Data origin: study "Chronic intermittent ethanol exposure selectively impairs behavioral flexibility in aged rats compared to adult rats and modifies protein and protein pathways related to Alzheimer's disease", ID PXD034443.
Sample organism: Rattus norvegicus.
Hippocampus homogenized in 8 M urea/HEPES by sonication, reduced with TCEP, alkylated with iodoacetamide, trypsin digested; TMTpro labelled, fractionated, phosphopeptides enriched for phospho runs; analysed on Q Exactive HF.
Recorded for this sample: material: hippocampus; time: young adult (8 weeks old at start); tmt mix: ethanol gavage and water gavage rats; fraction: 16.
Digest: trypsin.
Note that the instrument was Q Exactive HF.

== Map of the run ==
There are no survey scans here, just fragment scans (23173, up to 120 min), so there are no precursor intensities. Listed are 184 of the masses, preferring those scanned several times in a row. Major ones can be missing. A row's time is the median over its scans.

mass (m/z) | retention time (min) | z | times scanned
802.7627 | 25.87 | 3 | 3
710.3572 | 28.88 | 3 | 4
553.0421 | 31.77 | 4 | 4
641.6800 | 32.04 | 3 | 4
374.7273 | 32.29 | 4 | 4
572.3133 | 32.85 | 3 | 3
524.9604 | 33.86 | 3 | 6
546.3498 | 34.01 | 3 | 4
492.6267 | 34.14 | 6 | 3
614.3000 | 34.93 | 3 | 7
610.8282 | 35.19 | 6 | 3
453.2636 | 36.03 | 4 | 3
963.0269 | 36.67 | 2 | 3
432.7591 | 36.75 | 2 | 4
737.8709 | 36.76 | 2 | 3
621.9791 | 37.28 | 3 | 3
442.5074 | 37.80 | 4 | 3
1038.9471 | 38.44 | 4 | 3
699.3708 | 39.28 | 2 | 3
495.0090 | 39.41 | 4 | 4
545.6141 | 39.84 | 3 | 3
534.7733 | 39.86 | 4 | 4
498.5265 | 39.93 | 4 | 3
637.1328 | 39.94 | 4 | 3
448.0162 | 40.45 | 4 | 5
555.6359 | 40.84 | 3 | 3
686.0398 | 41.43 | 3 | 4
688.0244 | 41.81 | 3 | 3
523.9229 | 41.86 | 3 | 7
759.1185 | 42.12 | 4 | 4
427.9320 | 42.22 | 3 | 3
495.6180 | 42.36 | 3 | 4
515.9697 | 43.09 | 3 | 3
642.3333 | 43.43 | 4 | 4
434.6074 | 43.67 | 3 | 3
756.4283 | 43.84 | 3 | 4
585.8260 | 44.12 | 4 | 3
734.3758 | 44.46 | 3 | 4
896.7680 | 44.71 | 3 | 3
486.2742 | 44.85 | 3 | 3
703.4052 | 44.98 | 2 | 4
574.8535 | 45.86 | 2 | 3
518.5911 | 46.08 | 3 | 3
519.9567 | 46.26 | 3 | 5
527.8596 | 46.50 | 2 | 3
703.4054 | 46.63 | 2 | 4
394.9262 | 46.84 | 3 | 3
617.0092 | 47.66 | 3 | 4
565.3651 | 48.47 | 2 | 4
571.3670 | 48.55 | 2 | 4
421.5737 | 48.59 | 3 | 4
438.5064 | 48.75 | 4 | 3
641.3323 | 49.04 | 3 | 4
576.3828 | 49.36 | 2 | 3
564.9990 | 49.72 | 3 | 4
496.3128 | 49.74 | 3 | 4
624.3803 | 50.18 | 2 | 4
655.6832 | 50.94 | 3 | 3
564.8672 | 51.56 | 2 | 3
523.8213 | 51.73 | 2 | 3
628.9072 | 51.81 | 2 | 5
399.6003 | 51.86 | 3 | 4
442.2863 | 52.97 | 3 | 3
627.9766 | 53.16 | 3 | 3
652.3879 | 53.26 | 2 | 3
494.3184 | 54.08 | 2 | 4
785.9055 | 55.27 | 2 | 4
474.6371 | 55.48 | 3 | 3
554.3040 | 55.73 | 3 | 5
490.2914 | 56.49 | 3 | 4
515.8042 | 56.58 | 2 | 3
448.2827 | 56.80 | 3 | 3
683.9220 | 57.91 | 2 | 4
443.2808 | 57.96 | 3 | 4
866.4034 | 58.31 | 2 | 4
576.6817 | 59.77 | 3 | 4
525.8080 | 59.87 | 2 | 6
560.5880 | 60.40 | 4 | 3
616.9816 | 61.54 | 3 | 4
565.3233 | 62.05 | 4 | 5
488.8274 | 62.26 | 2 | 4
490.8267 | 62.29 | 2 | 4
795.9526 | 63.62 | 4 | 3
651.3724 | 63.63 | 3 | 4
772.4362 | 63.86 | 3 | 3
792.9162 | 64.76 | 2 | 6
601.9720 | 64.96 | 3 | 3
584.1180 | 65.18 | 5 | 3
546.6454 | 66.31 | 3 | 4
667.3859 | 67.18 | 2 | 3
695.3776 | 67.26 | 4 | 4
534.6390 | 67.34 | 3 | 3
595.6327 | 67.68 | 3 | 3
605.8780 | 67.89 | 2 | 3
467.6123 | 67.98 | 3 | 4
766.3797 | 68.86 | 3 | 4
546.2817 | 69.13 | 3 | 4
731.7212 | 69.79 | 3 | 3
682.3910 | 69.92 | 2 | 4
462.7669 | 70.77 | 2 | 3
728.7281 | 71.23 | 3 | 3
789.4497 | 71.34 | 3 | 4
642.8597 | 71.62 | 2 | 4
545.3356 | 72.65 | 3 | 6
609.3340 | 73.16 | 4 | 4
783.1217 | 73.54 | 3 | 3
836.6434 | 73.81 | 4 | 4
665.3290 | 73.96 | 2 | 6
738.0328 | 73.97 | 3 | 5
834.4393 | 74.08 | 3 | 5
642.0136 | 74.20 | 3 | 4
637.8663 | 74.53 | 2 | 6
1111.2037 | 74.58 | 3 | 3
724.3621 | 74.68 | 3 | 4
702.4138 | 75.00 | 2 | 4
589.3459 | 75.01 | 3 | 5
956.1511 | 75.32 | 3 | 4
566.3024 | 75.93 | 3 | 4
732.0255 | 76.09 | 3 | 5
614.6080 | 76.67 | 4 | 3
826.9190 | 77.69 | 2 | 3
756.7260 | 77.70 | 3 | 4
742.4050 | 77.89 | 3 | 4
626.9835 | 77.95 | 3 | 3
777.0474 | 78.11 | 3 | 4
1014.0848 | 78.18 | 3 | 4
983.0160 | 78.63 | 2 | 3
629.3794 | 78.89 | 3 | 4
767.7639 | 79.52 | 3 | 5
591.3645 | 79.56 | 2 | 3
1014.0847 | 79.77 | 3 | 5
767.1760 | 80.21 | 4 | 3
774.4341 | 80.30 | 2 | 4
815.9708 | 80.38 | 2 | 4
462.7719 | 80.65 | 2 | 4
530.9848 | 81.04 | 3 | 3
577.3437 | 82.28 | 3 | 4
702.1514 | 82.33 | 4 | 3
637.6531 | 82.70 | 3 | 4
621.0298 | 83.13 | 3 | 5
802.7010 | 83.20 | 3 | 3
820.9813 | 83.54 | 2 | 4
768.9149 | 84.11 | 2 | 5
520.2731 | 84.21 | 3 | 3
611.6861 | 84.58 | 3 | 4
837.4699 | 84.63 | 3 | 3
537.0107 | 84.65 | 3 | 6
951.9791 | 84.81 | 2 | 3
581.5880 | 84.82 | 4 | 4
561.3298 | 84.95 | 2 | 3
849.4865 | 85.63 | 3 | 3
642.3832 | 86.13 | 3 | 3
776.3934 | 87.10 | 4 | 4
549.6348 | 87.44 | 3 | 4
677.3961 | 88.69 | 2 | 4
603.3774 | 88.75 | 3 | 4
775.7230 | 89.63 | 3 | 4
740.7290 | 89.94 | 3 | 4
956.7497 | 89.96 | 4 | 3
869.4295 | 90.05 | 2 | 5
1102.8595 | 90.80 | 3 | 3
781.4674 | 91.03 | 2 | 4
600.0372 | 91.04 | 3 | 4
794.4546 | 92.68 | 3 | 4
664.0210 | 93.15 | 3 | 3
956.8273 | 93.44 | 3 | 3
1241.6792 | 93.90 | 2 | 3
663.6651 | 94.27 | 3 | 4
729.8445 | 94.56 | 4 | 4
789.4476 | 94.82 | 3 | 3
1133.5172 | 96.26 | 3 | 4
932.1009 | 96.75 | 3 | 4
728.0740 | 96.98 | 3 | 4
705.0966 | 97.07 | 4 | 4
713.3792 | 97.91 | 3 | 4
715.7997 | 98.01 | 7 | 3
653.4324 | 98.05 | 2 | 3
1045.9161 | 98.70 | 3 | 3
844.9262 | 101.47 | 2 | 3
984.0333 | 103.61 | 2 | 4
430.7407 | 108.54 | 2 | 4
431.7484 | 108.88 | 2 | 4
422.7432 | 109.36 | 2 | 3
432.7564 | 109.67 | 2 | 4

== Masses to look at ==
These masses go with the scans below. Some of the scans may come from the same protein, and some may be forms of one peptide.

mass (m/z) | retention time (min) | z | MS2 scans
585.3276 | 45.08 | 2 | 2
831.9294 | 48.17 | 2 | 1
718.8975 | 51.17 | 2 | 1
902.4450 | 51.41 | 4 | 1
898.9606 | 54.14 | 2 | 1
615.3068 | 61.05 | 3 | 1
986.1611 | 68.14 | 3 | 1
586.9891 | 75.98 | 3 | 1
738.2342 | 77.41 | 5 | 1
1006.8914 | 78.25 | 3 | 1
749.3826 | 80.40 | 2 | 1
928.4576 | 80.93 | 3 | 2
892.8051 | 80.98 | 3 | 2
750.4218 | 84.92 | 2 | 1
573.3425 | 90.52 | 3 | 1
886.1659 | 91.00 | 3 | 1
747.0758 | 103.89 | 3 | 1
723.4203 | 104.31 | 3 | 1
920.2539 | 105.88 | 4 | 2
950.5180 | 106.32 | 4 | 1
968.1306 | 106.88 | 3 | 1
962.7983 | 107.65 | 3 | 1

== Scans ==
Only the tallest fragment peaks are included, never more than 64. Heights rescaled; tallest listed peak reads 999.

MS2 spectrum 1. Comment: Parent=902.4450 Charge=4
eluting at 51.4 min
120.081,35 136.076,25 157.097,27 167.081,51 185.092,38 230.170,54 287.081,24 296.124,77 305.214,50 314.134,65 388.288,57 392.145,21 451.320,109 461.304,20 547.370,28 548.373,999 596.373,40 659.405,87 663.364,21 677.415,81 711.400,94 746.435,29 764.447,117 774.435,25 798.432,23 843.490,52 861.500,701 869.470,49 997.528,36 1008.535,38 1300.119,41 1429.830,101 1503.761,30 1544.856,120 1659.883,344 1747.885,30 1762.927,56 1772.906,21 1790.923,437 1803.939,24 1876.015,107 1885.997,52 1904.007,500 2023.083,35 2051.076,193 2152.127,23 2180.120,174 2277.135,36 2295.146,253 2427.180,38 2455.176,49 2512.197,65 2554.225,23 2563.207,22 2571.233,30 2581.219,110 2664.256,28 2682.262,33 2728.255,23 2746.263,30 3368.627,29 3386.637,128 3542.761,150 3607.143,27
Top hit: YK[TMTpro]DSAQK[TMTpro]DDMIFEDC[Carbamidomethyl]GSM[Oxidation]PSEPK[TMTpro] (98%)
Protein: Sodium/potassium-transporting ATPase subunit beta-1 (Atp1b1, P07340)
Peak annotations:
120.08	Imm-F
136.08	Imm-Y
157.10	internal-PS-28
167.08	internal-PS-18
185.09	internal-PS
296.12	internal-PSE-18
305.21	whole tag
314.13	internal-PSE
392.15	internal-FED
451.32	y1
548.37	y2
596.37	b2
659.41	y3-18
663.36	internal-K[TMTpro]DD
677.42	y3
711.40	b3
746.44	y4-18
764.45	y4
798.43	b4
843.49	y5-18
861.50	y5
869.47	b5
997.53	b6
1008.54	y6
1300.12	b17^2
1429.83	b7
1544.86	b8
1659.88	b9
1762.93	a10
1772.91	b10-18
1790.92	b10
1876.02	a11
1886.00	b11-18
1904.01	b11
2023.08	a12
2051.08	b12
2152.13	a13
2180.12	b13
2277.14	b14-18
2295.15	b14
2427.18	a15
2455.18	b15
2512.20	b16
2581.22	b17-18
2682.26	b18-64
2728.26	b18-18
2746.26	b18

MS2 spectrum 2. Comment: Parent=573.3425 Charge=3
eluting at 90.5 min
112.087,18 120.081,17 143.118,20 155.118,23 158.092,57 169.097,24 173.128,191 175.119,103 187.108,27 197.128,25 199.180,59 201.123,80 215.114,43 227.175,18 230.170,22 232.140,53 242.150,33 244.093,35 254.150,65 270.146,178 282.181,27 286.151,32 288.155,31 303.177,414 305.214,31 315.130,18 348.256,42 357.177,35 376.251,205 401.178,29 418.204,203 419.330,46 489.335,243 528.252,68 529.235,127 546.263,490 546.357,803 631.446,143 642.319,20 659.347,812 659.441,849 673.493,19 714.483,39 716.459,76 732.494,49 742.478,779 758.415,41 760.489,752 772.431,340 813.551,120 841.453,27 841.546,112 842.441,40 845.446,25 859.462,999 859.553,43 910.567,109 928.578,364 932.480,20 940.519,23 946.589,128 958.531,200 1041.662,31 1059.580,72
Top hit: [TMTpro]-ALGLTVSLIQDAGR (99%)
Protein: Peptidyl-tRNA hydrolase 2, mitochondrial (Ptrh2, F6S1A7)
Peak annotations:
112.09	Imm-R-17
158.09	y1-17
169.10	internal-VS-18
173.13	internal-TV-28
175.12	y1
187.11	internal-VS
199.18	internal-LI-28
201.12	internal-TV
215.11	y2-17
227.18	internal-LI
232.14	y2
242.15	internal-IQ
244.09	internal-QD
270.15	internal-TVS-18
286.15	y3-17
288.16	internal-TVS
303.18	y3
305.21	whole tag
315.13	internal-QDA
348.26	a1
357.18	internal-IQD
376.25	b1
401.18	y4-17
418.20	y4
489.34	b2
528.25	y5-18
529.24	y5-17
546.26	y5
546.36	b3
631.45	a4
642.32	y6-17
659.35	y6
659.44	b4
732.49	a5
742.48	b5-18
760.49	b5
772.43	y7
841.45	y8-18
841.55	b6-18
842.44	y8-17
859.46	y8
859.55	b6
928.58	b7-18
940.52	y9-18
946.59	b7
958.53	y9
1041.66	b8-18
1059.58	y10

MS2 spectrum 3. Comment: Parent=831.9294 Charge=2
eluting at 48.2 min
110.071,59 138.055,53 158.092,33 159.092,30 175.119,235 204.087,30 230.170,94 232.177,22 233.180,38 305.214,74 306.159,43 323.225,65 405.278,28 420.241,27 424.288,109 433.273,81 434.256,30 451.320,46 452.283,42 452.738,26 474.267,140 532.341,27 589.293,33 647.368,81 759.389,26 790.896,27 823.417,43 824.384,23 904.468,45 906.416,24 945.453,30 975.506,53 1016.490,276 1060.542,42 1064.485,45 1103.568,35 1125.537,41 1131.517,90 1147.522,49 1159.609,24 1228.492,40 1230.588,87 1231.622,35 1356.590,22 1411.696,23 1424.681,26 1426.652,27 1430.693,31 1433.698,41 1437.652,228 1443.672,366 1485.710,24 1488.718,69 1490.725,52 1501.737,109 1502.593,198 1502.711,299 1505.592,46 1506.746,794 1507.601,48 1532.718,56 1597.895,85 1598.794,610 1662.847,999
Top hit: [TMTpro]-QVDADAAQQWAR (99%)
Protein: NFKB inhibitor interacting Ras-like 1 (Nkiras1, A0A8I6APQ3)
Peak annotations:
158.09	y1-17
159.09	Imm-W
175.12	y1
305.21	whole tag
405.28	a1
433.27	b1
532.34	b2
647.37	b3
759.39	y6
823.42	prec-17^2
904.47	b6
945.45	y8
975.51	b7
1016.49	y9
1103.57	b8
1131.52	y10
1230.59	y11
1231.62	b9
1662.85	prec

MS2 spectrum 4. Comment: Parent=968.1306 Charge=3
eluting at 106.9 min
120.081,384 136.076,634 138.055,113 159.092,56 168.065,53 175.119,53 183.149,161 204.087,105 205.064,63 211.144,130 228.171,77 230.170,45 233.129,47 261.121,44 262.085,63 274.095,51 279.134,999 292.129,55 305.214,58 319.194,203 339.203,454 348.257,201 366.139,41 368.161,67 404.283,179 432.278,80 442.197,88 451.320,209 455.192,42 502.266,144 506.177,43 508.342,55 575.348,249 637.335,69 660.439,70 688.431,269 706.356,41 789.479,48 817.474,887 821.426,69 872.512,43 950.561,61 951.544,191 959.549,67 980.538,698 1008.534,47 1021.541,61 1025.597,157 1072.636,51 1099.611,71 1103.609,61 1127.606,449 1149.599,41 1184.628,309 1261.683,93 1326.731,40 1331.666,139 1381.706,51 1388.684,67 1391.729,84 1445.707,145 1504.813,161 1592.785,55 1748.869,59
Top hit: [TMTpro]-VGNIEYFGM[Oxidation]GGFYGFPLQYYPY (99%)
Protein: Sodium/potassium-transporting ATPase subunit beta-1 (Atp1b1, P07340)
Peak annotations:
120.08	Imm-F
136.08	Imm-Y
183.15	internal-PL-28
205.06	internal-GM[Oxidation]
211.14	internal-PL
262.09	internal-GM[Oxidation]G
279.13	y2
292.13	internal-QY
305.21	whole tag
339.20	internal-PLQ
368.16	internal-YFG
404.28	b1
442.20	y3
455.19	internal-QYY
502.27	internal-PLQY
575.35	b3
660.44	a4
688.43	b4
789.48	a5
817.47	b5
980.54	b6
1099.61	a7
1127.61	b7
1184.63	b8
1331.67	b9
1381.71	b11-64
1388.68	b10
1445.71	b11
1592.79	b12
1748.87	b14-64

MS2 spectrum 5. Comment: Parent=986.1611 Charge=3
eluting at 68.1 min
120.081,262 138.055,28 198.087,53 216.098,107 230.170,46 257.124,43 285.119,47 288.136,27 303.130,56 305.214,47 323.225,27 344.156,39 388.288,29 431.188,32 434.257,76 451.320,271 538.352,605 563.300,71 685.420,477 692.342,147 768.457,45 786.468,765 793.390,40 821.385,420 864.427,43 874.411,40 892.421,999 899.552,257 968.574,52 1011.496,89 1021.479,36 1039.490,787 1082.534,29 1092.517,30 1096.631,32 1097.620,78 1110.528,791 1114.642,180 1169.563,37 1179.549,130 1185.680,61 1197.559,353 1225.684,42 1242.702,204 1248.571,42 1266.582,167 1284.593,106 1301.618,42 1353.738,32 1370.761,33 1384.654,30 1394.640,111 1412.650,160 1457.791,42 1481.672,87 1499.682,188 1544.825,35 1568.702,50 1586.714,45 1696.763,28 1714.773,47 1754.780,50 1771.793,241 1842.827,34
Top hit: [TMTpro]-EEEEAFASSQSSQGAQSLTFSK[TMTpro] (99%)
Protein: RAB guanine nucleotide exchange factor 1 (Rabgef1, A0A8I6ABA8)
Peak annotations:
120.08	Imm-F
198.09	internal-SQ-18
216.10	internal-SQ
257.12	internal-QGA
285.12	internal-SSQ-18
303.13	internal-SSQ
305.21	whole tag
344.16	internal-SQGA
431.19	internal-QSSQ
434.26	b1
451.32	y1
538.35	y2
563.30	b2
685.42	y3
692.34	b3
768.46	y4-18
786.47	y4
793.39	a4
821.39	b4
864.43	a5
874.41	b5-18
892.42	b5
899.55	y5
968.57	y6-18
1011.50	a6
1021.48	b6-18
1039.49	b6
1082.53	a7
1092.52	b7-18
1096.63	y7-18
1097.62	y7-17
1110.53	b7
1114.64	y7
1169.56	a8
1179.55	b8-18
1185.68	y8
1197.56	b8
1225.68	y9-17
1242.70	y9
1266.58	b9-18
1284.59	b9
1353.74	y10-17
1370.76	y10
1384.65	a10
1394.64	b10-18
1412.65	b10
1457.79	y11
1481.67	b11-18
1499.68	b11
1544.83	y12
1568.70	b12-18
1586.71	b12
1696.76	b13-18
1714.77	b13
1754.78	b14-17
1771.79	b14
1842.83	b15

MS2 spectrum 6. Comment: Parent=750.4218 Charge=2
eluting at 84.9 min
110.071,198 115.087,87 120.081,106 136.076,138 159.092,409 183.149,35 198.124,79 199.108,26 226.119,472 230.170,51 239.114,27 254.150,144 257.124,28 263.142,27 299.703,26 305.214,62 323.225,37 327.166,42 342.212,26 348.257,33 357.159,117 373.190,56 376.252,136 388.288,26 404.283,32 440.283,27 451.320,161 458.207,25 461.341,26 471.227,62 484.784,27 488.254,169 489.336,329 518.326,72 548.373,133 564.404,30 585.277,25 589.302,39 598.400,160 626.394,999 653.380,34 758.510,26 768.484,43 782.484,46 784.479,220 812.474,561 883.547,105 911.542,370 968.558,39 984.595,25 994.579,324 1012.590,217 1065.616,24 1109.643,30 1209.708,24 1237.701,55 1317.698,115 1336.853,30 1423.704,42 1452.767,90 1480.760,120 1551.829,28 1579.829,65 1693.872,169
Top hit: [TMTpro]-ALHWVTPQML (99%)
Protein: RAB guanine nucleotide exchange factor 1 (Rabgef1, A0A8I6ABA8)
Peak annotations:
110.07	Imm-H
159.09	Imm-W
198.12	internal-PQ-28
199.11	internal-TP
226.12	internal-PQ
263.14	y2
305.21	whole tag
327.17	internal-TPQ
348.26	a1
357.16	internal-PQM
373.19	y3-18
376.25	b1
458.21	internal-TPQM
461.34	a2
471.23	y4-17
488.25	y4
489.34	b2
589.30	y5
598.40	a3
626.39	b3
784.48	a4
812.47	b4
883.55	a5
911.54	b5
984.60	a6
994.58	b6-18
1012.59	b6
1109.64	b7
1209.71	a8
1237.70	b8

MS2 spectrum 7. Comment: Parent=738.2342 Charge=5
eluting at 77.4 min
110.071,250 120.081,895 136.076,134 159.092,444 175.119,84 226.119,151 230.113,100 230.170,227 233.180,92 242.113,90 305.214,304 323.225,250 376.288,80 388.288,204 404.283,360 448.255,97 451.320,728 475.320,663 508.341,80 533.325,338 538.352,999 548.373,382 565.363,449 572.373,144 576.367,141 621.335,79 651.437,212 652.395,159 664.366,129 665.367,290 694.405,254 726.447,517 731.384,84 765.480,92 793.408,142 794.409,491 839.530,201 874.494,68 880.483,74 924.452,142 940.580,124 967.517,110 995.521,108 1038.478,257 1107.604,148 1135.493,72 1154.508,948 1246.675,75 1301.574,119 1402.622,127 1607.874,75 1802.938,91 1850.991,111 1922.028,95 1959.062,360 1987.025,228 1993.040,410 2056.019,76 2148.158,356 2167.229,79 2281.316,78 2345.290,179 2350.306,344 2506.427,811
Top hit: [TMTpro]-VAPPGLTQIPQIQK[TMTpro]TEISFRPNDPK[TMTpro] (99%)
Protein: Sodium/potassium-transporting ATPase subunit beta-1 (Atp1b1, P07340)
Peak annotations:
120.08	Imm-F
305.21	whole tag
376.29	a1
404.28	b1
451.32	y1
475.32	b2
548.37	y2
572.37	b3
726.45	b5
839.53	b6
874.49	y5
940.58	b7
1246.68	y8-18
1607.87	y11
2281.32	y14
2506.43	y16

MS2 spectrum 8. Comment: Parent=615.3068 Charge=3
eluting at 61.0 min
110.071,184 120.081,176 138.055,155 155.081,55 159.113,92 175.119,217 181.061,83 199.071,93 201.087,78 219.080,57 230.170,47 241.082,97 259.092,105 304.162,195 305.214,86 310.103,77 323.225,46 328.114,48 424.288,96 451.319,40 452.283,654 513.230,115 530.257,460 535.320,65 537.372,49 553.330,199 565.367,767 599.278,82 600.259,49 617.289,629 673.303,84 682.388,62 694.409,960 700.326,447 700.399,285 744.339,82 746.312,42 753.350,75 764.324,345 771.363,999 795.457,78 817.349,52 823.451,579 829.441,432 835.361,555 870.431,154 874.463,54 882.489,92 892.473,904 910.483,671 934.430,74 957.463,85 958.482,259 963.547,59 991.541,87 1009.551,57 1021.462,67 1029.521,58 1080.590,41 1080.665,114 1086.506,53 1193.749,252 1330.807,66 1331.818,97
Top hit: [TMTpro]-FLEESVAM[Oxidation]SPEER (99%)
Protein: Ubiquitin carboxyl-terminal hydrolase isozyme L3 (Uchl3, Q91Y78)
Peak annotations:
120.08	Imm-F
175.12	y1
219.08	internal-AM[Oxidation]
241.08	internal-EE-18
259.09	internal-EE
304.16	y2
305.21	whole tag
424.29	a1
452.28	b1
513.23	y4-17
530.26	y4
537.37	a2
565.37	b2
599.28	y5-18
600.26	y5-17
617.29	y5
694.41	b3
700.33	y6-64
746.31	y6-18
764.32	y6
771.36	y7-64
795.46	a4
817.35	y7-18
823.45	b4
835.36	y7
870.43	y8-64
882.49	a5
892.47	b5-18
910.48	b5
934.43	y8
957.46	y9-64
991.54	b6-18
1009.55	b6
1021.46	y9
1080.59	b7
1086.51	y10-64

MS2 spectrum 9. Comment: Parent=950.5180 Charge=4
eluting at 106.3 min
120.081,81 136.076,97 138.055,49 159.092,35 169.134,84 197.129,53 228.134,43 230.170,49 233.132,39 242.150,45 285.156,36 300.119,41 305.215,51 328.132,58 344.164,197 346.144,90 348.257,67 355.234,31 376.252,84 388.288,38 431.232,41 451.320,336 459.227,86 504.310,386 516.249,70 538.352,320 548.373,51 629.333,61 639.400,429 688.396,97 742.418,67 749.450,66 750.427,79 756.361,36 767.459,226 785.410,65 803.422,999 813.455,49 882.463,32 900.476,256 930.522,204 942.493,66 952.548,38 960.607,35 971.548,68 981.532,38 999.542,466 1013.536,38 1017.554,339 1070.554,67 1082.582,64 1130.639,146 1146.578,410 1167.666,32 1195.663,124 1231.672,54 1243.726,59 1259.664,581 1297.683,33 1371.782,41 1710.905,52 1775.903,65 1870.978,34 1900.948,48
Top hit: [TMTpro]-AQPSDPVM[Oxidation]LPTM[Oxidation]IGLLAEAGVQLLSYQTSK[TMTpro] (99%)
Protein: D-3-phosphoglycerate dehydrogenase (Phgdh, O08651)
Peak annotations:
136.08	Imm-Y
169.13	internal-PV-28
197.13	internal-PV
228.13	internal-VQ
242.15	internal-QL
285.16	internal-GVQ
300.12	internal-PSD
305.22	whole tag
328.13	internal-PTM[Oxidation]-18
344.16	internal-PVM[Oxidation]
346.14	internal-PTM[Oxidation]
348.26	a1
355.23	internal-QLL
376.25	b1
431.23	internal-M[Oxidation]IGL
451.32	y1
459.23	internal-M[Oxidation]LPT
504.31	b2
516.25	internal-PTM[Oxidation]IG
538.35	y2
629.33	internal-PTM[Oxidation]IGL
639.40	y3
688.40	b4
749.45	y4-18
750.43	y4-17
767.46	y4
785.41	b5-18
803.42	b5
882.46	b6-18
900.48	b6
930.52	y5
971.55	a7
981.53	b7-18
999.54	b7
1017.55	y6
1082.58	b8-64
1130.64	y7
1146.58	b8
1195.66	b9-64
1231.67	a9
1243.73	y8
1259.66	b9
1371.78	y9
1710.91	b14-64
1870.98	b15-17

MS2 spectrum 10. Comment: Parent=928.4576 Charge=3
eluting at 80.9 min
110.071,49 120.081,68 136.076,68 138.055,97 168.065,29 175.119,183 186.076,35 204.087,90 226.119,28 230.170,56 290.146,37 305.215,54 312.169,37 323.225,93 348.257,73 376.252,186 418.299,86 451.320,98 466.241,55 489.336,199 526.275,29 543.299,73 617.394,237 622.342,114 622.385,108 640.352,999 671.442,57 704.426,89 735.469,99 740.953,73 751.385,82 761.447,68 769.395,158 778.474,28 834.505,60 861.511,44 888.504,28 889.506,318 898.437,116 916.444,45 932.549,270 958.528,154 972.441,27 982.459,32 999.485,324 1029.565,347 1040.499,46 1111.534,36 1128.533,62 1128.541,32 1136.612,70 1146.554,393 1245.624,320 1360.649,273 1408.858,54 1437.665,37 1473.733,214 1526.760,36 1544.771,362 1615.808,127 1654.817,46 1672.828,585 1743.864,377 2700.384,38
Top hit: [TMTpro]-ALQSGQC[Trioxidation]AGAALDVFTEEPPRDR (90%)
Protein: D-3-phosphoglycerate dehydrogenase (Phgdh, O08651)
Peak annotations:
120.08	Imm-F
175.12	y1
290.15	y2
305.22	whole tag
312.17	y5-17^2
348.26	a1
376.25	b1
466.24	internal-PPRD
489.34	b2
526.28	y4-17
543.30	y4
617.39	b3
622.34	y5-18
640.35	y5
704.43	b4
751.39	y6-18
761.45	b5
769.40	y6
861.51	a6
889.51	b6
898.44	y7
982.46	y8-17
999.49	y8
1040.50	b7
1111.53	b8
1128.54	y9-18
1146.55	y9
1245.62	y10
1360.65	y11
1473.73	y12
1526.76	y13-18
1544.77	y13
1615.81	y14
1654.82	y15-18
1672.83	y15
1743.86	y16

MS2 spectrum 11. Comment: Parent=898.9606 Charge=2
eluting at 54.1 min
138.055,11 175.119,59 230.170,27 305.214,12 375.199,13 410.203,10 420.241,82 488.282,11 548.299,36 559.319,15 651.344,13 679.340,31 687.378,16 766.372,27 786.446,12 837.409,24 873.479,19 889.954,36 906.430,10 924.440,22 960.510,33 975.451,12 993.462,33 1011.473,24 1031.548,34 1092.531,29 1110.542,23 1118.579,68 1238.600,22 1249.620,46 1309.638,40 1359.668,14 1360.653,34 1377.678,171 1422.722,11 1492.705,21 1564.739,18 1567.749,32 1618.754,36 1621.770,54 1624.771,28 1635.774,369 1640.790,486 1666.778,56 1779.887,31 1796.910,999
Top hit: [TMTpro]-DQMSASSVQALAER (99%)
Protein: Syntaxin-6 (Stx6, Q63635)
Peak annotations:
175.12	y1
305.21	whole tag
375.20	y3
420.24	b1
488.28	y4
548.30	b2
559.32	y5
651.34	a3
679.34	b3
687.38	y6
766.37	b4
786.45	y7
837.41	b5
873.48	y8
889.95	prec-18^2
906.43	b6-18
924.44	b6
960.51	y9
993.46	b7-18
1011.47	b7
1031.55	y10
1092.53	b8-18
1110.54	b8
1118.58	y11
1238.60	b9
1249.62	y12
1309.64	b10
1359.67	y13-18
1360.65	y13-17
1377.68	y13
1422.72	b11
1796.91	prec

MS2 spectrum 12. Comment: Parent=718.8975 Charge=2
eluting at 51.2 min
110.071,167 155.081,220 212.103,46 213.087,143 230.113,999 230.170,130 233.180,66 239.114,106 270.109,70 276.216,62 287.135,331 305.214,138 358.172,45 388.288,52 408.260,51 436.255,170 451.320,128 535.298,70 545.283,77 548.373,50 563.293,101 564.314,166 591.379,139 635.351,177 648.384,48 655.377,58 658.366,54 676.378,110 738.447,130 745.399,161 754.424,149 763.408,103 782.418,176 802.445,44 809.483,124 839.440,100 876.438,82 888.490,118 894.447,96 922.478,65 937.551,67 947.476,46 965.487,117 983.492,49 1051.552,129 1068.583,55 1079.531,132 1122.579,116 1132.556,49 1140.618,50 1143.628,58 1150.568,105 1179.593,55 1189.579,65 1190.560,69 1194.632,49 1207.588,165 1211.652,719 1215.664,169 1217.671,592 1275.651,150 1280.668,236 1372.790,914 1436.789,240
Top hit: [TMTpro]-MQAFGM[Oxidation]K[TMTpro] (90%)
Protein: D-3-phosphoglycerate dehydrogenase (Phgdh, O08651)
Peak annotations:
305.21	whole tag
408.26	a1
436.26	b1
451.32	y1
564.31	b2
591.38	y3-64
635.35	b3
655.38	y3
738.45	y4-64
754.42	a4
782.42	b4
802.45	y4
809.48	y5-64
839.44	b5
922.48	b6-64
1436.79	prec

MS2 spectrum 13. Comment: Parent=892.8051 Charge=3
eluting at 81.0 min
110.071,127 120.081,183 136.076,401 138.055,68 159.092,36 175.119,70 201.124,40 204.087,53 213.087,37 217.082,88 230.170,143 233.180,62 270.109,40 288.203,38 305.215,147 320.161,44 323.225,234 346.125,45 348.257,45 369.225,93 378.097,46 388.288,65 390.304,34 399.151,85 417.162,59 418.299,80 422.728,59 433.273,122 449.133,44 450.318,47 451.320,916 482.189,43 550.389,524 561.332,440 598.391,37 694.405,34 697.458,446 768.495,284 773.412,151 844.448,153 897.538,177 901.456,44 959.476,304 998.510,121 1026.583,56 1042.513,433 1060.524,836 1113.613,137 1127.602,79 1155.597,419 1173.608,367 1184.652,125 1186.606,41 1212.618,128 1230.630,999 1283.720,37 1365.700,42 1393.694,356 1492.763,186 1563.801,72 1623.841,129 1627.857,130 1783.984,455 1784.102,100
Top hit: [TMTpro]-QQPDADTIGYVASEEAFVK[TMTpro] (99%)
Protein: Clathrin light chain B (Cltb, P08082)
Peak annotations:
120.08	Imm-F
136.08	Imm-Y
213.09	internal-PD
217.08	internal-DT
305.22	whole tag
320.16	internal-GYV
346.13	internal-SEE
399.15	internal-PDAD
417.16	internal-ASEE
433.27	b1
451.32	y1
550.39	y2
561.33	b2
697.46	y3
768.50	y4
773.41	b4
844.45	b5
897.54	y5
959.48	b6
1026.58	y6
1042.51	b7-18
1060.52	b7
1113.61	y7
1155.60	b8-18
1173.61	b8
1184.65	y8
1212.62	b9-18
1230.63	b9
1283.72	y9
1365.70	a10
1393.69	b10
1492.76	b11
1563.80	b12

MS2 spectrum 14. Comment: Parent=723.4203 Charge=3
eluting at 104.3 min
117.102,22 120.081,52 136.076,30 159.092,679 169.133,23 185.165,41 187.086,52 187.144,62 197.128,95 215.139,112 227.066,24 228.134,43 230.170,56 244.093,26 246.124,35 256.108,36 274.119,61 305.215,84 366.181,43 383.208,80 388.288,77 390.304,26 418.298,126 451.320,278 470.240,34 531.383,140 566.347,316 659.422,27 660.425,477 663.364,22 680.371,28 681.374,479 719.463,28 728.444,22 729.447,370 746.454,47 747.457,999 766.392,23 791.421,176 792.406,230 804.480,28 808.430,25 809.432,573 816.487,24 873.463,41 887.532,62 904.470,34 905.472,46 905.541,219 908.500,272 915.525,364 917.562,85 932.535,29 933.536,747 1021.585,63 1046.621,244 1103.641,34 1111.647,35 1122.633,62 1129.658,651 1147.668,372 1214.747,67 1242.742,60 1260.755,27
Top hit: [TMTpro]-LLESWLTLVQDDK[TMTpro] (99%)
Protein: Exportin-4 (Xpo4, A0ABK0LER7)
Peak annotations:
159.09	Imm-W
187.14	internal-LT-28
197.13	internal-LT-18
215.14	internal-LT
228.13	internal-VQ
244.09	internal-QD
246.12	internal-SW-28
256.11	internal-SW-18
274.12	internal-SW
305.22	whole tag
390.30	a1
418.30	b1
451.32	y1
531.38	b2
566.35	y2
660.43	b3
663.36	y3-18
681.37	y3
719.46	a4
729.45	b4-18
747.46	b4
791.42	y4-18
792.41	y4-17
809.43	y4
905.54	a5
908.50	y5
915.53	b5-18
933.54	b5
1021.59	y6
1046.62	b6
1122.63	y7
1129.66	b7-18
1147.67	b7
1242.74	b8-18
1260.76	b8

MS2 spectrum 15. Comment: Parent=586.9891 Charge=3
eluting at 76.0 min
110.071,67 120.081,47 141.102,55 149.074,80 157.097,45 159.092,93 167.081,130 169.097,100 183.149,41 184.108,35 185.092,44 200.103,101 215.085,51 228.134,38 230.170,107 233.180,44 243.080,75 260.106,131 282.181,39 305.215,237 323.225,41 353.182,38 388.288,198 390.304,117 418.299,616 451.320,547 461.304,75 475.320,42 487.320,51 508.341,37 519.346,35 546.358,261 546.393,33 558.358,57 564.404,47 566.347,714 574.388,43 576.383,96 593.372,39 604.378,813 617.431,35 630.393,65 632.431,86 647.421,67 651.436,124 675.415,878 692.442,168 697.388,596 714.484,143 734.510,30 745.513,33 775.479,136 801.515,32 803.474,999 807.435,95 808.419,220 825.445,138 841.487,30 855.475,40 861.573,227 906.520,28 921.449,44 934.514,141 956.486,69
Top hit: [TMTpro]-LWAQMQMDK[TMTpro] (99%)
Protein: Ran-binding protein 3 (Ranbp3, A0A8I5ZVI9)
Peak annotations:
159.09	Imm-W
200.10	internal-AQ
260.11	internal-QM
305.22	whole tag
390.30	a1
418.30	b1
451.32	y1
566.35	y2
576.38	a2
604.38	b2
647.42	a3
675.42	b3
697.39	y3
775.48	a4
803.47	b4
807.44	y4-18
808.42	y4-17
825.45	y4
906.52	a5
934.51	b5
956.49	y5

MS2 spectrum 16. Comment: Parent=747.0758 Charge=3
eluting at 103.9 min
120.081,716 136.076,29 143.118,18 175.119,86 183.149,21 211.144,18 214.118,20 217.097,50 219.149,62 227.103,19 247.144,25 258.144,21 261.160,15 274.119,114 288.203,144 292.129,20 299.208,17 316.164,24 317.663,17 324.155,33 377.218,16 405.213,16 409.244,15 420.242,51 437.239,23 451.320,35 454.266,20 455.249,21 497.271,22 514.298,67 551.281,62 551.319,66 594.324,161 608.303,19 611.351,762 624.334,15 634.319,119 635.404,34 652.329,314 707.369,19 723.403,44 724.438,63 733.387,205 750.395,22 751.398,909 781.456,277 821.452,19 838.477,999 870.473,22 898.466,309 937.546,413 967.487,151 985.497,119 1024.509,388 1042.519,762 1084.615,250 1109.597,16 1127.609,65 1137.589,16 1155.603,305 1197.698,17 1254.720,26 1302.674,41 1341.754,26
Top hit: [TMTpro]-DMTVFSGLFVGGLPPELR (99%)
Protein: Neurexin-1 (Nrxn1, Q63372)
Peak annotations:
120.08	Imm-F
175.12	y1
183.15	internal-LP-28
211.14	internal-LP
214.12	internal-VGG
219.15	internal-VF-28
227.10	internal-PE
247.14	internal-VF
258.14	internal-SGL
261.16	internal-LF
274.12	internal-FSG-18
288.20	y2
292.13	internal-FSG
324.16	internal-PPE
405.21	internal-FSGL
420.24	b1
437.24	internal-LPPE
497.27	y4-17
514.30	y4
551.28	b2
594.32	y5-17
611.35	y5
624.33	a3
634.32	b3-18
652.33	b3
723.40	a4
724.44	y6
733.39	b4-18
751.40	b4
781.46	y7
821.45	y8-17
838.48	y8
870.47	a5
898.47	b5
937.55	y9
967.49	b6-18
985.50	b6
1024.51	b7-18
1042.52	b7
1084.62	y10
1127.61	a8
1137.59	b8-18
1155.60	b8
1197.70	y11
1254.72	y12
1302.67	b9
1341.75	y13

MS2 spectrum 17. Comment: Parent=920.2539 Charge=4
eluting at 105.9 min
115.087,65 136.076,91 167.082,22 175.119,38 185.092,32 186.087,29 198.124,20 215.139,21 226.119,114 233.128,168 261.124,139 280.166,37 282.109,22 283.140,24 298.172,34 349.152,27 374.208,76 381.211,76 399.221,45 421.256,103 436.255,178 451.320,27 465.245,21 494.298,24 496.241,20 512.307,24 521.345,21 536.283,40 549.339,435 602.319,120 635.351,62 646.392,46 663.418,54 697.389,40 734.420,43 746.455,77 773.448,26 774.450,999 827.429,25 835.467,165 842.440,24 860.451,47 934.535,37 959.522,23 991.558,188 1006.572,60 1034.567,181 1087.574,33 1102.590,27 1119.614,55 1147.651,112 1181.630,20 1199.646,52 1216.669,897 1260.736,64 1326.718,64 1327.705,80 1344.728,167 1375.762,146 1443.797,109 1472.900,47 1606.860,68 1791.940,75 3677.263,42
Top hit: [TMTpro]-MLPQPYLLDPSITLGQYVQPQGVTVVDFVR (99%)
Protein: Elongation factor Ts, mitochondrial (Tsfm, Q9QYU2)
Peak annotations:
136.08	Imm-Y
167.08	internal-PS-18
175.12	y1
185.09	internal-PS
186.09	internal-GQ
198.12	internal-PQ-28
215.14	internal-IT
226.12	internal-PQ
233.13	internal-PY-28
261.12	internal-PY
283.14	internal-PQG
349.15	internal-GQY
374.21	internal-PYL
399.22	internal-PSIT
421.26	y3
436.26	b1
512.31	internal-PSITL
521.35	a2
536.28	y4
549.34	b2
602.32	internal-PYLLD
635.35	y5
646.39	b3
734.42	y6
746.46	a4
774.45	b4
835.47	y7
934.54	y8
991.56	y9
1006.57	a6
1034.57	b6
1102.59	y10-17
1119.61	y10
1147.65	b7
1199.65	y11-17
1216.67	y11
1260.74	b8
1326.72	y12-18
1327.71	y12-17
1344.73	y12
1375.76	b9
1443.80	y13
1606.86	y14
1791.94	y16

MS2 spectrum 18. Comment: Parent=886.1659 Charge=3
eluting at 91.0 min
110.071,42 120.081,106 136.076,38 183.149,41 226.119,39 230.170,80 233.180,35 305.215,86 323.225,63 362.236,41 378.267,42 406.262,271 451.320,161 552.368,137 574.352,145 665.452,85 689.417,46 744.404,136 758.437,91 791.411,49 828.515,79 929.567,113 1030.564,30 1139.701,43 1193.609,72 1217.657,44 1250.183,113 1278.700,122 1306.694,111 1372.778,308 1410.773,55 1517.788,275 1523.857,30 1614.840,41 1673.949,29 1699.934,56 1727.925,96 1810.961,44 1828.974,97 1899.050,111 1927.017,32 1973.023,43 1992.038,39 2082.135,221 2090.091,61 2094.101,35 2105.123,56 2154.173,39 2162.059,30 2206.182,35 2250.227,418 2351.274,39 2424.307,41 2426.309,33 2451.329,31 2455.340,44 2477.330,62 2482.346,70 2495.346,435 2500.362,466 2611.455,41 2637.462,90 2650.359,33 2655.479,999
Top hit: no confident match

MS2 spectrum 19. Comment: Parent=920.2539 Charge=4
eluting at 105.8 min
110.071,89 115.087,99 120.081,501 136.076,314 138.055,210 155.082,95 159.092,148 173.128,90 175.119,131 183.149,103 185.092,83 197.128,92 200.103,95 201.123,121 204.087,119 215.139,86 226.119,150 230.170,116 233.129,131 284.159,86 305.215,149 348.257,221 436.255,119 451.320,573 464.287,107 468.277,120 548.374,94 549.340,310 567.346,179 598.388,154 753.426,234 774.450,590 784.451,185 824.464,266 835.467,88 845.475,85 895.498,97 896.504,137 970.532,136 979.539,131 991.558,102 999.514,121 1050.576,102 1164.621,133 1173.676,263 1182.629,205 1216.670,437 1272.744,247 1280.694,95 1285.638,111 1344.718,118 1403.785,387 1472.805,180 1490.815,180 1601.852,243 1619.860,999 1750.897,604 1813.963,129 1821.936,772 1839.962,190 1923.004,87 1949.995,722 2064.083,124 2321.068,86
The same precursor as scan 17 and at about the same time. Recurring here: scan 17's b1, b2, b4, y1, y7, y9, y11 and y12.
Top hit: [TMTpro]-MLPQPYLLDPSITLGQYVQPQGVTVVDFVR (90%)
Protein: Elongation factor Ts, mitochondrial (Tsfm, Q9QYU2)
Peak annotations:
120.08	Imm-F
136.08	Imm-Y
175.12	y1
305.22	whole tag
436.26	b1
549.34	b2
774.45	b4
835.47	y7
991.56	y9
1216.67	y11
1344.72	y12
1472.81	b10

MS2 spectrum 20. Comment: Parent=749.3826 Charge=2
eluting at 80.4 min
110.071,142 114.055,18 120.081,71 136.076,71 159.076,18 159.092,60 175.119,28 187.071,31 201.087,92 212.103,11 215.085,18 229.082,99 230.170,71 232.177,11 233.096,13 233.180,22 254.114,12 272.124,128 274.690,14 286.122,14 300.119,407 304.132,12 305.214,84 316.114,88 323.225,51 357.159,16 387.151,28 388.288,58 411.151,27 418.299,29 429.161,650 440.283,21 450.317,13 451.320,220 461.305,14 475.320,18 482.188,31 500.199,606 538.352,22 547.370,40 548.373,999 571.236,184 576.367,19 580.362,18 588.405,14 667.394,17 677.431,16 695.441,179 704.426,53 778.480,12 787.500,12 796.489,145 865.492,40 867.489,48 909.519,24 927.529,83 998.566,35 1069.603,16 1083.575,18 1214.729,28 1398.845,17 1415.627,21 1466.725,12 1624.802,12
Top hit: [Acetyl]-ADAEAAMTFPK[TMTpro] (99%)
Protein: H/ACA ribonucleoprotein complex subunit DKC1 (Dkc1, P40615)
Peak annotations:
114.06	b1
120.08	Imm-F
159.08	internal-DA-28
187.07	internal-DA
201.09	a2
215.09	internal-MT-18
229.08	b2
233.10	internal-MT
272.12	a3
286.12	internal-AMT-18
300.12	b3
304.13	internal-AMT
305.21	whole tag
316.11	internal-DAE
387.15	internal-DAEA
411.15	b4-18
429.16	b4
451.32	y1
482.19	b5-18
500.20	b5
548.37	y2
571.24	b6
677.43	y3-18
695.44	y3
778.48	y4-18
796.49	y4
909.52	y5-18
927.53	y5
998.57	y6
1069.60	y7

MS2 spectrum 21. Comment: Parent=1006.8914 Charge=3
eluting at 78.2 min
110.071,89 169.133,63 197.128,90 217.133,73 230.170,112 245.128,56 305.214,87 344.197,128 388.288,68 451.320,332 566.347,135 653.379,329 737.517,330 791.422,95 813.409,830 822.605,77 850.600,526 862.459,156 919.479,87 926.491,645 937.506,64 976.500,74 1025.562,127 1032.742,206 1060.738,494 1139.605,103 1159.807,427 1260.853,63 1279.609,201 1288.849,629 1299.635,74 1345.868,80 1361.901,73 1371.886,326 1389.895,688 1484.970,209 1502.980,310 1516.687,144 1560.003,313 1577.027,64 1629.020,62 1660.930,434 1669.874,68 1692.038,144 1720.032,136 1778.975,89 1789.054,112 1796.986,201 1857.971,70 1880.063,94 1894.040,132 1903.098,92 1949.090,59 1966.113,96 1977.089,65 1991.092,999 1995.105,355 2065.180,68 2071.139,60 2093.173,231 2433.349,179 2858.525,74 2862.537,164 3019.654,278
Top hit: [TMTpro]-K[TMTpro]LPIVETLGC[Carbamidomethyl]C[Carbamidomethyl]NVIC[Carbamidomethyl]SDK[TMTpro] (99%)
Protein: Calcium-transporting ATPase type 2C member 1 (Atp2c1, Q64566) (or a close relative)
Peak annotations:
305.21	whole tag
451.32	y1
566.35	y2
653.38	y3
737.52	b1
813.41	y4
822.61	a2
850.60	b2
926.49	y5
1025.56	y6
1032.74	a4
1060.74	b4
1139.61	y7
1159.81	b5
1260.85	a6
1288.85	b6
1299.64	y8
1361.90	a7
1371.89	b7-18
1389.90	b7
1484.97	b8-18
1502.98	b8
1516.69	y10
1560.00	b9
1692.04	a10
1720.03	b10
1880.06	b11
1977.09	b12-17
2065.18	a13
2093.17	b13

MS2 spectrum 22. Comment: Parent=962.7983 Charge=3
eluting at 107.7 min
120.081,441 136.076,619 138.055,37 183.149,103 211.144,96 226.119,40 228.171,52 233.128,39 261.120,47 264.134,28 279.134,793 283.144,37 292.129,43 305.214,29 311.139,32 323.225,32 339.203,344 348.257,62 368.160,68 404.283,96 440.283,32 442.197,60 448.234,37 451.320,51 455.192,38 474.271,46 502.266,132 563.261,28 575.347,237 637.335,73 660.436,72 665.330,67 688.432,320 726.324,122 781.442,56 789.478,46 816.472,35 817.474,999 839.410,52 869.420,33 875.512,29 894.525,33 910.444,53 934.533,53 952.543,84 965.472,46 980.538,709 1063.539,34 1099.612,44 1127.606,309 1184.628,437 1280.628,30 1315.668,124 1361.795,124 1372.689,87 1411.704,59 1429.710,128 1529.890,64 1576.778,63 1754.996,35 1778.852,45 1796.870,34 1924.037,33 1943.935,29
Relative to scan 4, this peptide measures about 16.00 Da lighter. Shared peaks include that scan's b3, b4, b5, b6, b7, b8, y2 and y3. Moved by the same mass: that scan's b9 to 1315.67, b10 to 1372.69, b11 to 1429.71, b12 to 1576.78.
Top hit: [TMTpro]-VGNIEYFGMGGFYGFPLQYYPY (99%)
Protein: Sodium/potassium-transporting ATPase subunit beta-1 (Atp1b1, P07340)
Peak annotations:
120.08	Imm-F
136.08	Imm-Y
183.15	internal-PL-28
211.14	internal-PL
264.13	internal-QY-28
279.13	y2
283.14	internal-YF-28
292.13	internal-QY
305.21	whole tag
311.14	internal-YF
339.20	internal-PLQ
368.16	internal-YFG
404.28	b1
442.20	y3
455.19	internal-QYY
502.27	internal-PLQY
575.35	b3
660.44	a4
665.33	internal-PLQYY
688.43	b4
789.48	a5
817.47	b5
952.54	a6
980.54	b6
1099.61	a7
1127.61	b7
1184.63	b8
1315.67	b9
1372.69	b10
1411.70	b11-18
1429.71	b11
1576.78	b12
1778.85	b14-18
1796.87	b14
1943.94	b15

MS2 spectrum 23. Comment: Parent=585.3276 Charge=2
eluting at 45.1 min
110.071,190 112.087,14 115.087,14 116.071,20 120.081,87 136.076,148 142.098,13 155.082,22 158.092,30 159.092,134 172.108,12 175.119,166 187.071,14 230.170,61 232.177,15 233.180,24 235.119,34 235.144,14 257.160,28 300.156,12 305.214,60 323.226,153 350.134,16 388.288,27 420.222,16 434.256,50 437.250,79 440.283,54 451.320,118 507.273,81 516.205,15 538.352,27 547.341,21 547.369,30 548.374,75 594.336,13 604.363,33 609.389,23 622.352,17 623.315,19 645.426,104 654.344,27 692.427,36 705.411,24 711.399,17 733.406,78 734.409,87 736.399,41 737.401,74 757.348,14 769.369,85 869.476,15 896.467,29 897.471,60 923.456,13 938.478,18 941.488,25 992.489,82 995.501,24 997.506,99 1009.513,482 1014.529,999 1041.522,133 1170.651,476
Top hit: [TMTpro]-EIGEYVR (90%)
Protein: H/ACA ribonucleoprotein complex subunit DKC1 (Dkc1, P40615)
Peak annotations:
112.09	Imm-R-17
136.08	Imm-Y
158.09	y1-17
175.12	y1
257.16	y2-17
305.21	whole tag
420.22	y3-17
434.26	b1
437.25	y3
547.34	b2
604.36	b3
623.32	y5
705.41	a4
733.41	b4
736.40	y6
896.47	b5

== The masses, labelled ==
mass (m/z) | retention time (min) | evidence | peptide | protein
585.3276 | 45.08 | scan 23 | [TMTpro]-EIGEYVR | Dkc1
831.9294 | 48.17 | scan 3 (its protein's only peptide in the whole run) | [TMTpro]-QVDADAAQQWAR | Nkiras1 (rests on one peptide)
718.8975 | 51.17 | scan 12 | [TMTpro]-MQAFGM[Oxidation]K[TMTpro] | Phgdh
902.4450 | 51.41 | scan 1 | YK[TMTpro]DSAQK[TMTpro]DDMIFEDC[Carbamidomethyl]GSM[Oxidation]PSEPK[TMTpro] | Atp1b1
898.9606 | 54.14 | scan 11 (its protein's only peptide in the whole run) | [TMTpro]-DQMSASSVQALAER | Stx6 (rests on one peptide)
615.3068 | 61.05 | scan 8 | [TMTpro]-FLEESVAM[Oxidation]SPEER | Uchl3
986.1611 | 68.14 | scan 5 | [TMTpro]-EEEEAFASSQSSQGAQSLTFSK[TMTpro] | Rabgef1
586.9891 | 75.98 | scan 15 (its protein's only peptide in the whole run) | [TMTpro]-LWAQMQMDK[TMTpro] | Ranbp3 (rests on one peptide)
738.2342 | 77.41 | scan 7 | [TMTpro]-VAPPGLTQIPQIQK[TMTpro]TEISFRPNDPK[TMTpro] | Atp1b1
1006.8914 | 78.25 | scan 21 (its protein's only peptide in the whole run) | [TMTpro]-K[TMTpro]LPIVETLGC[Carbamidomethyl]C[Carbamidomethyl]NVIC[Carbamidomethyl]SDK[TMTpro] | Atp2c1 (or a close relative) (rests on one peptide)
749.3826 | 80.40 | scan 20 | [Acetyl]-ADAEAAMTFPK[TMTpro] | Dkc1
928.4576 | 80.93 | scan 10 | [TMTpro]-ALQSGQC[Trioxidation]AGAALDVFTEEPPRDR | Phgdh
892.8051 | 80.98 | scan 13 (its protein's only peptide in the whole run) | [TMTpro]-QQPDADTIGYVASEEAFVK[TMTpro] | Cltb (rests on one peptide)
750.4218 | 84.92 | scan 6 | [TMTpro]-ALHWVTPQML | Rabgef1
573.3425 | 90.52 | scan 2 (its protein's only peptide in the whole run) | [TMTpro]-ALGLTVSLIQDAGR | Ptrh2 (rests on one peptide)
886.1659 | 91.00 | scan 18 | not assigned | -
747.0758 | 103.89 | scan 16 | [TMTpro]-DMTVFSGLFVGGLPPELR | Nrxn1
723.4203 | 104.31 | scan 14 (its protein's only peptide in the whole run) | [TMTpro]-LLESWLTLVQDDK[TMTpro] | Xpo4 (rests on one peptide)
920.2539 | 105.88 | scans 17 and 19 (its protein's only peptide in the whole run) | [TMTpro]-MLPQPYLLDPSITLGQYVQPQGVTVVDFVR | Tsfm (rests on one peptide)
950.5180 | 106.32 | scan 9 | [TMTpro]-AQPSDPVM[Oxidation]LPTM[Oxidation]IGLLAEAGVQLLSYQTSK[TMTpro] | Phgdh
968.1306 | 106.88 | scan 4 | [TMTpro]-VGNIEYFGM[Oxidation]GGFYGFPLQYYPY | Atp1b1
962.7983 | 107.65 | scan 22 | [TMTpro]-VGNIEYFGMGGFYGFPLQYYPY | Atp1b1

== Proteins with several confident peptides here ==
- Scans 1, 4, 7 and 22: 3 peptides of Sodium/potassium-transporting ATPase subunit beta-1 (Atp1b1, P07340). These scans cover residues 72-96, 112-134 and 225-246 of its 304 residues.
- Scans 5 and 6: 2 peptides of RAB guanine nucleotide exchange factor 1 (Rabgef1, A0A8I6ABA8). These scans cover residues 88-109 and 268-277 of its 515 residues.
- Scans 9, 10 and 12: 3 peptides of D-3-phosphoglycerate dehydrogenase (Phgdh, O08651). These scans cover residues 164-170, 248-270 and 470-499 of its 533 residues.
- Scans 20 and 23: 2 peptides of H/ACA ribonucleoprotein complex subunit DKC1 (Dkc1, P40615). These scans cover residues 2-12 and 83-89 of its 509 residues.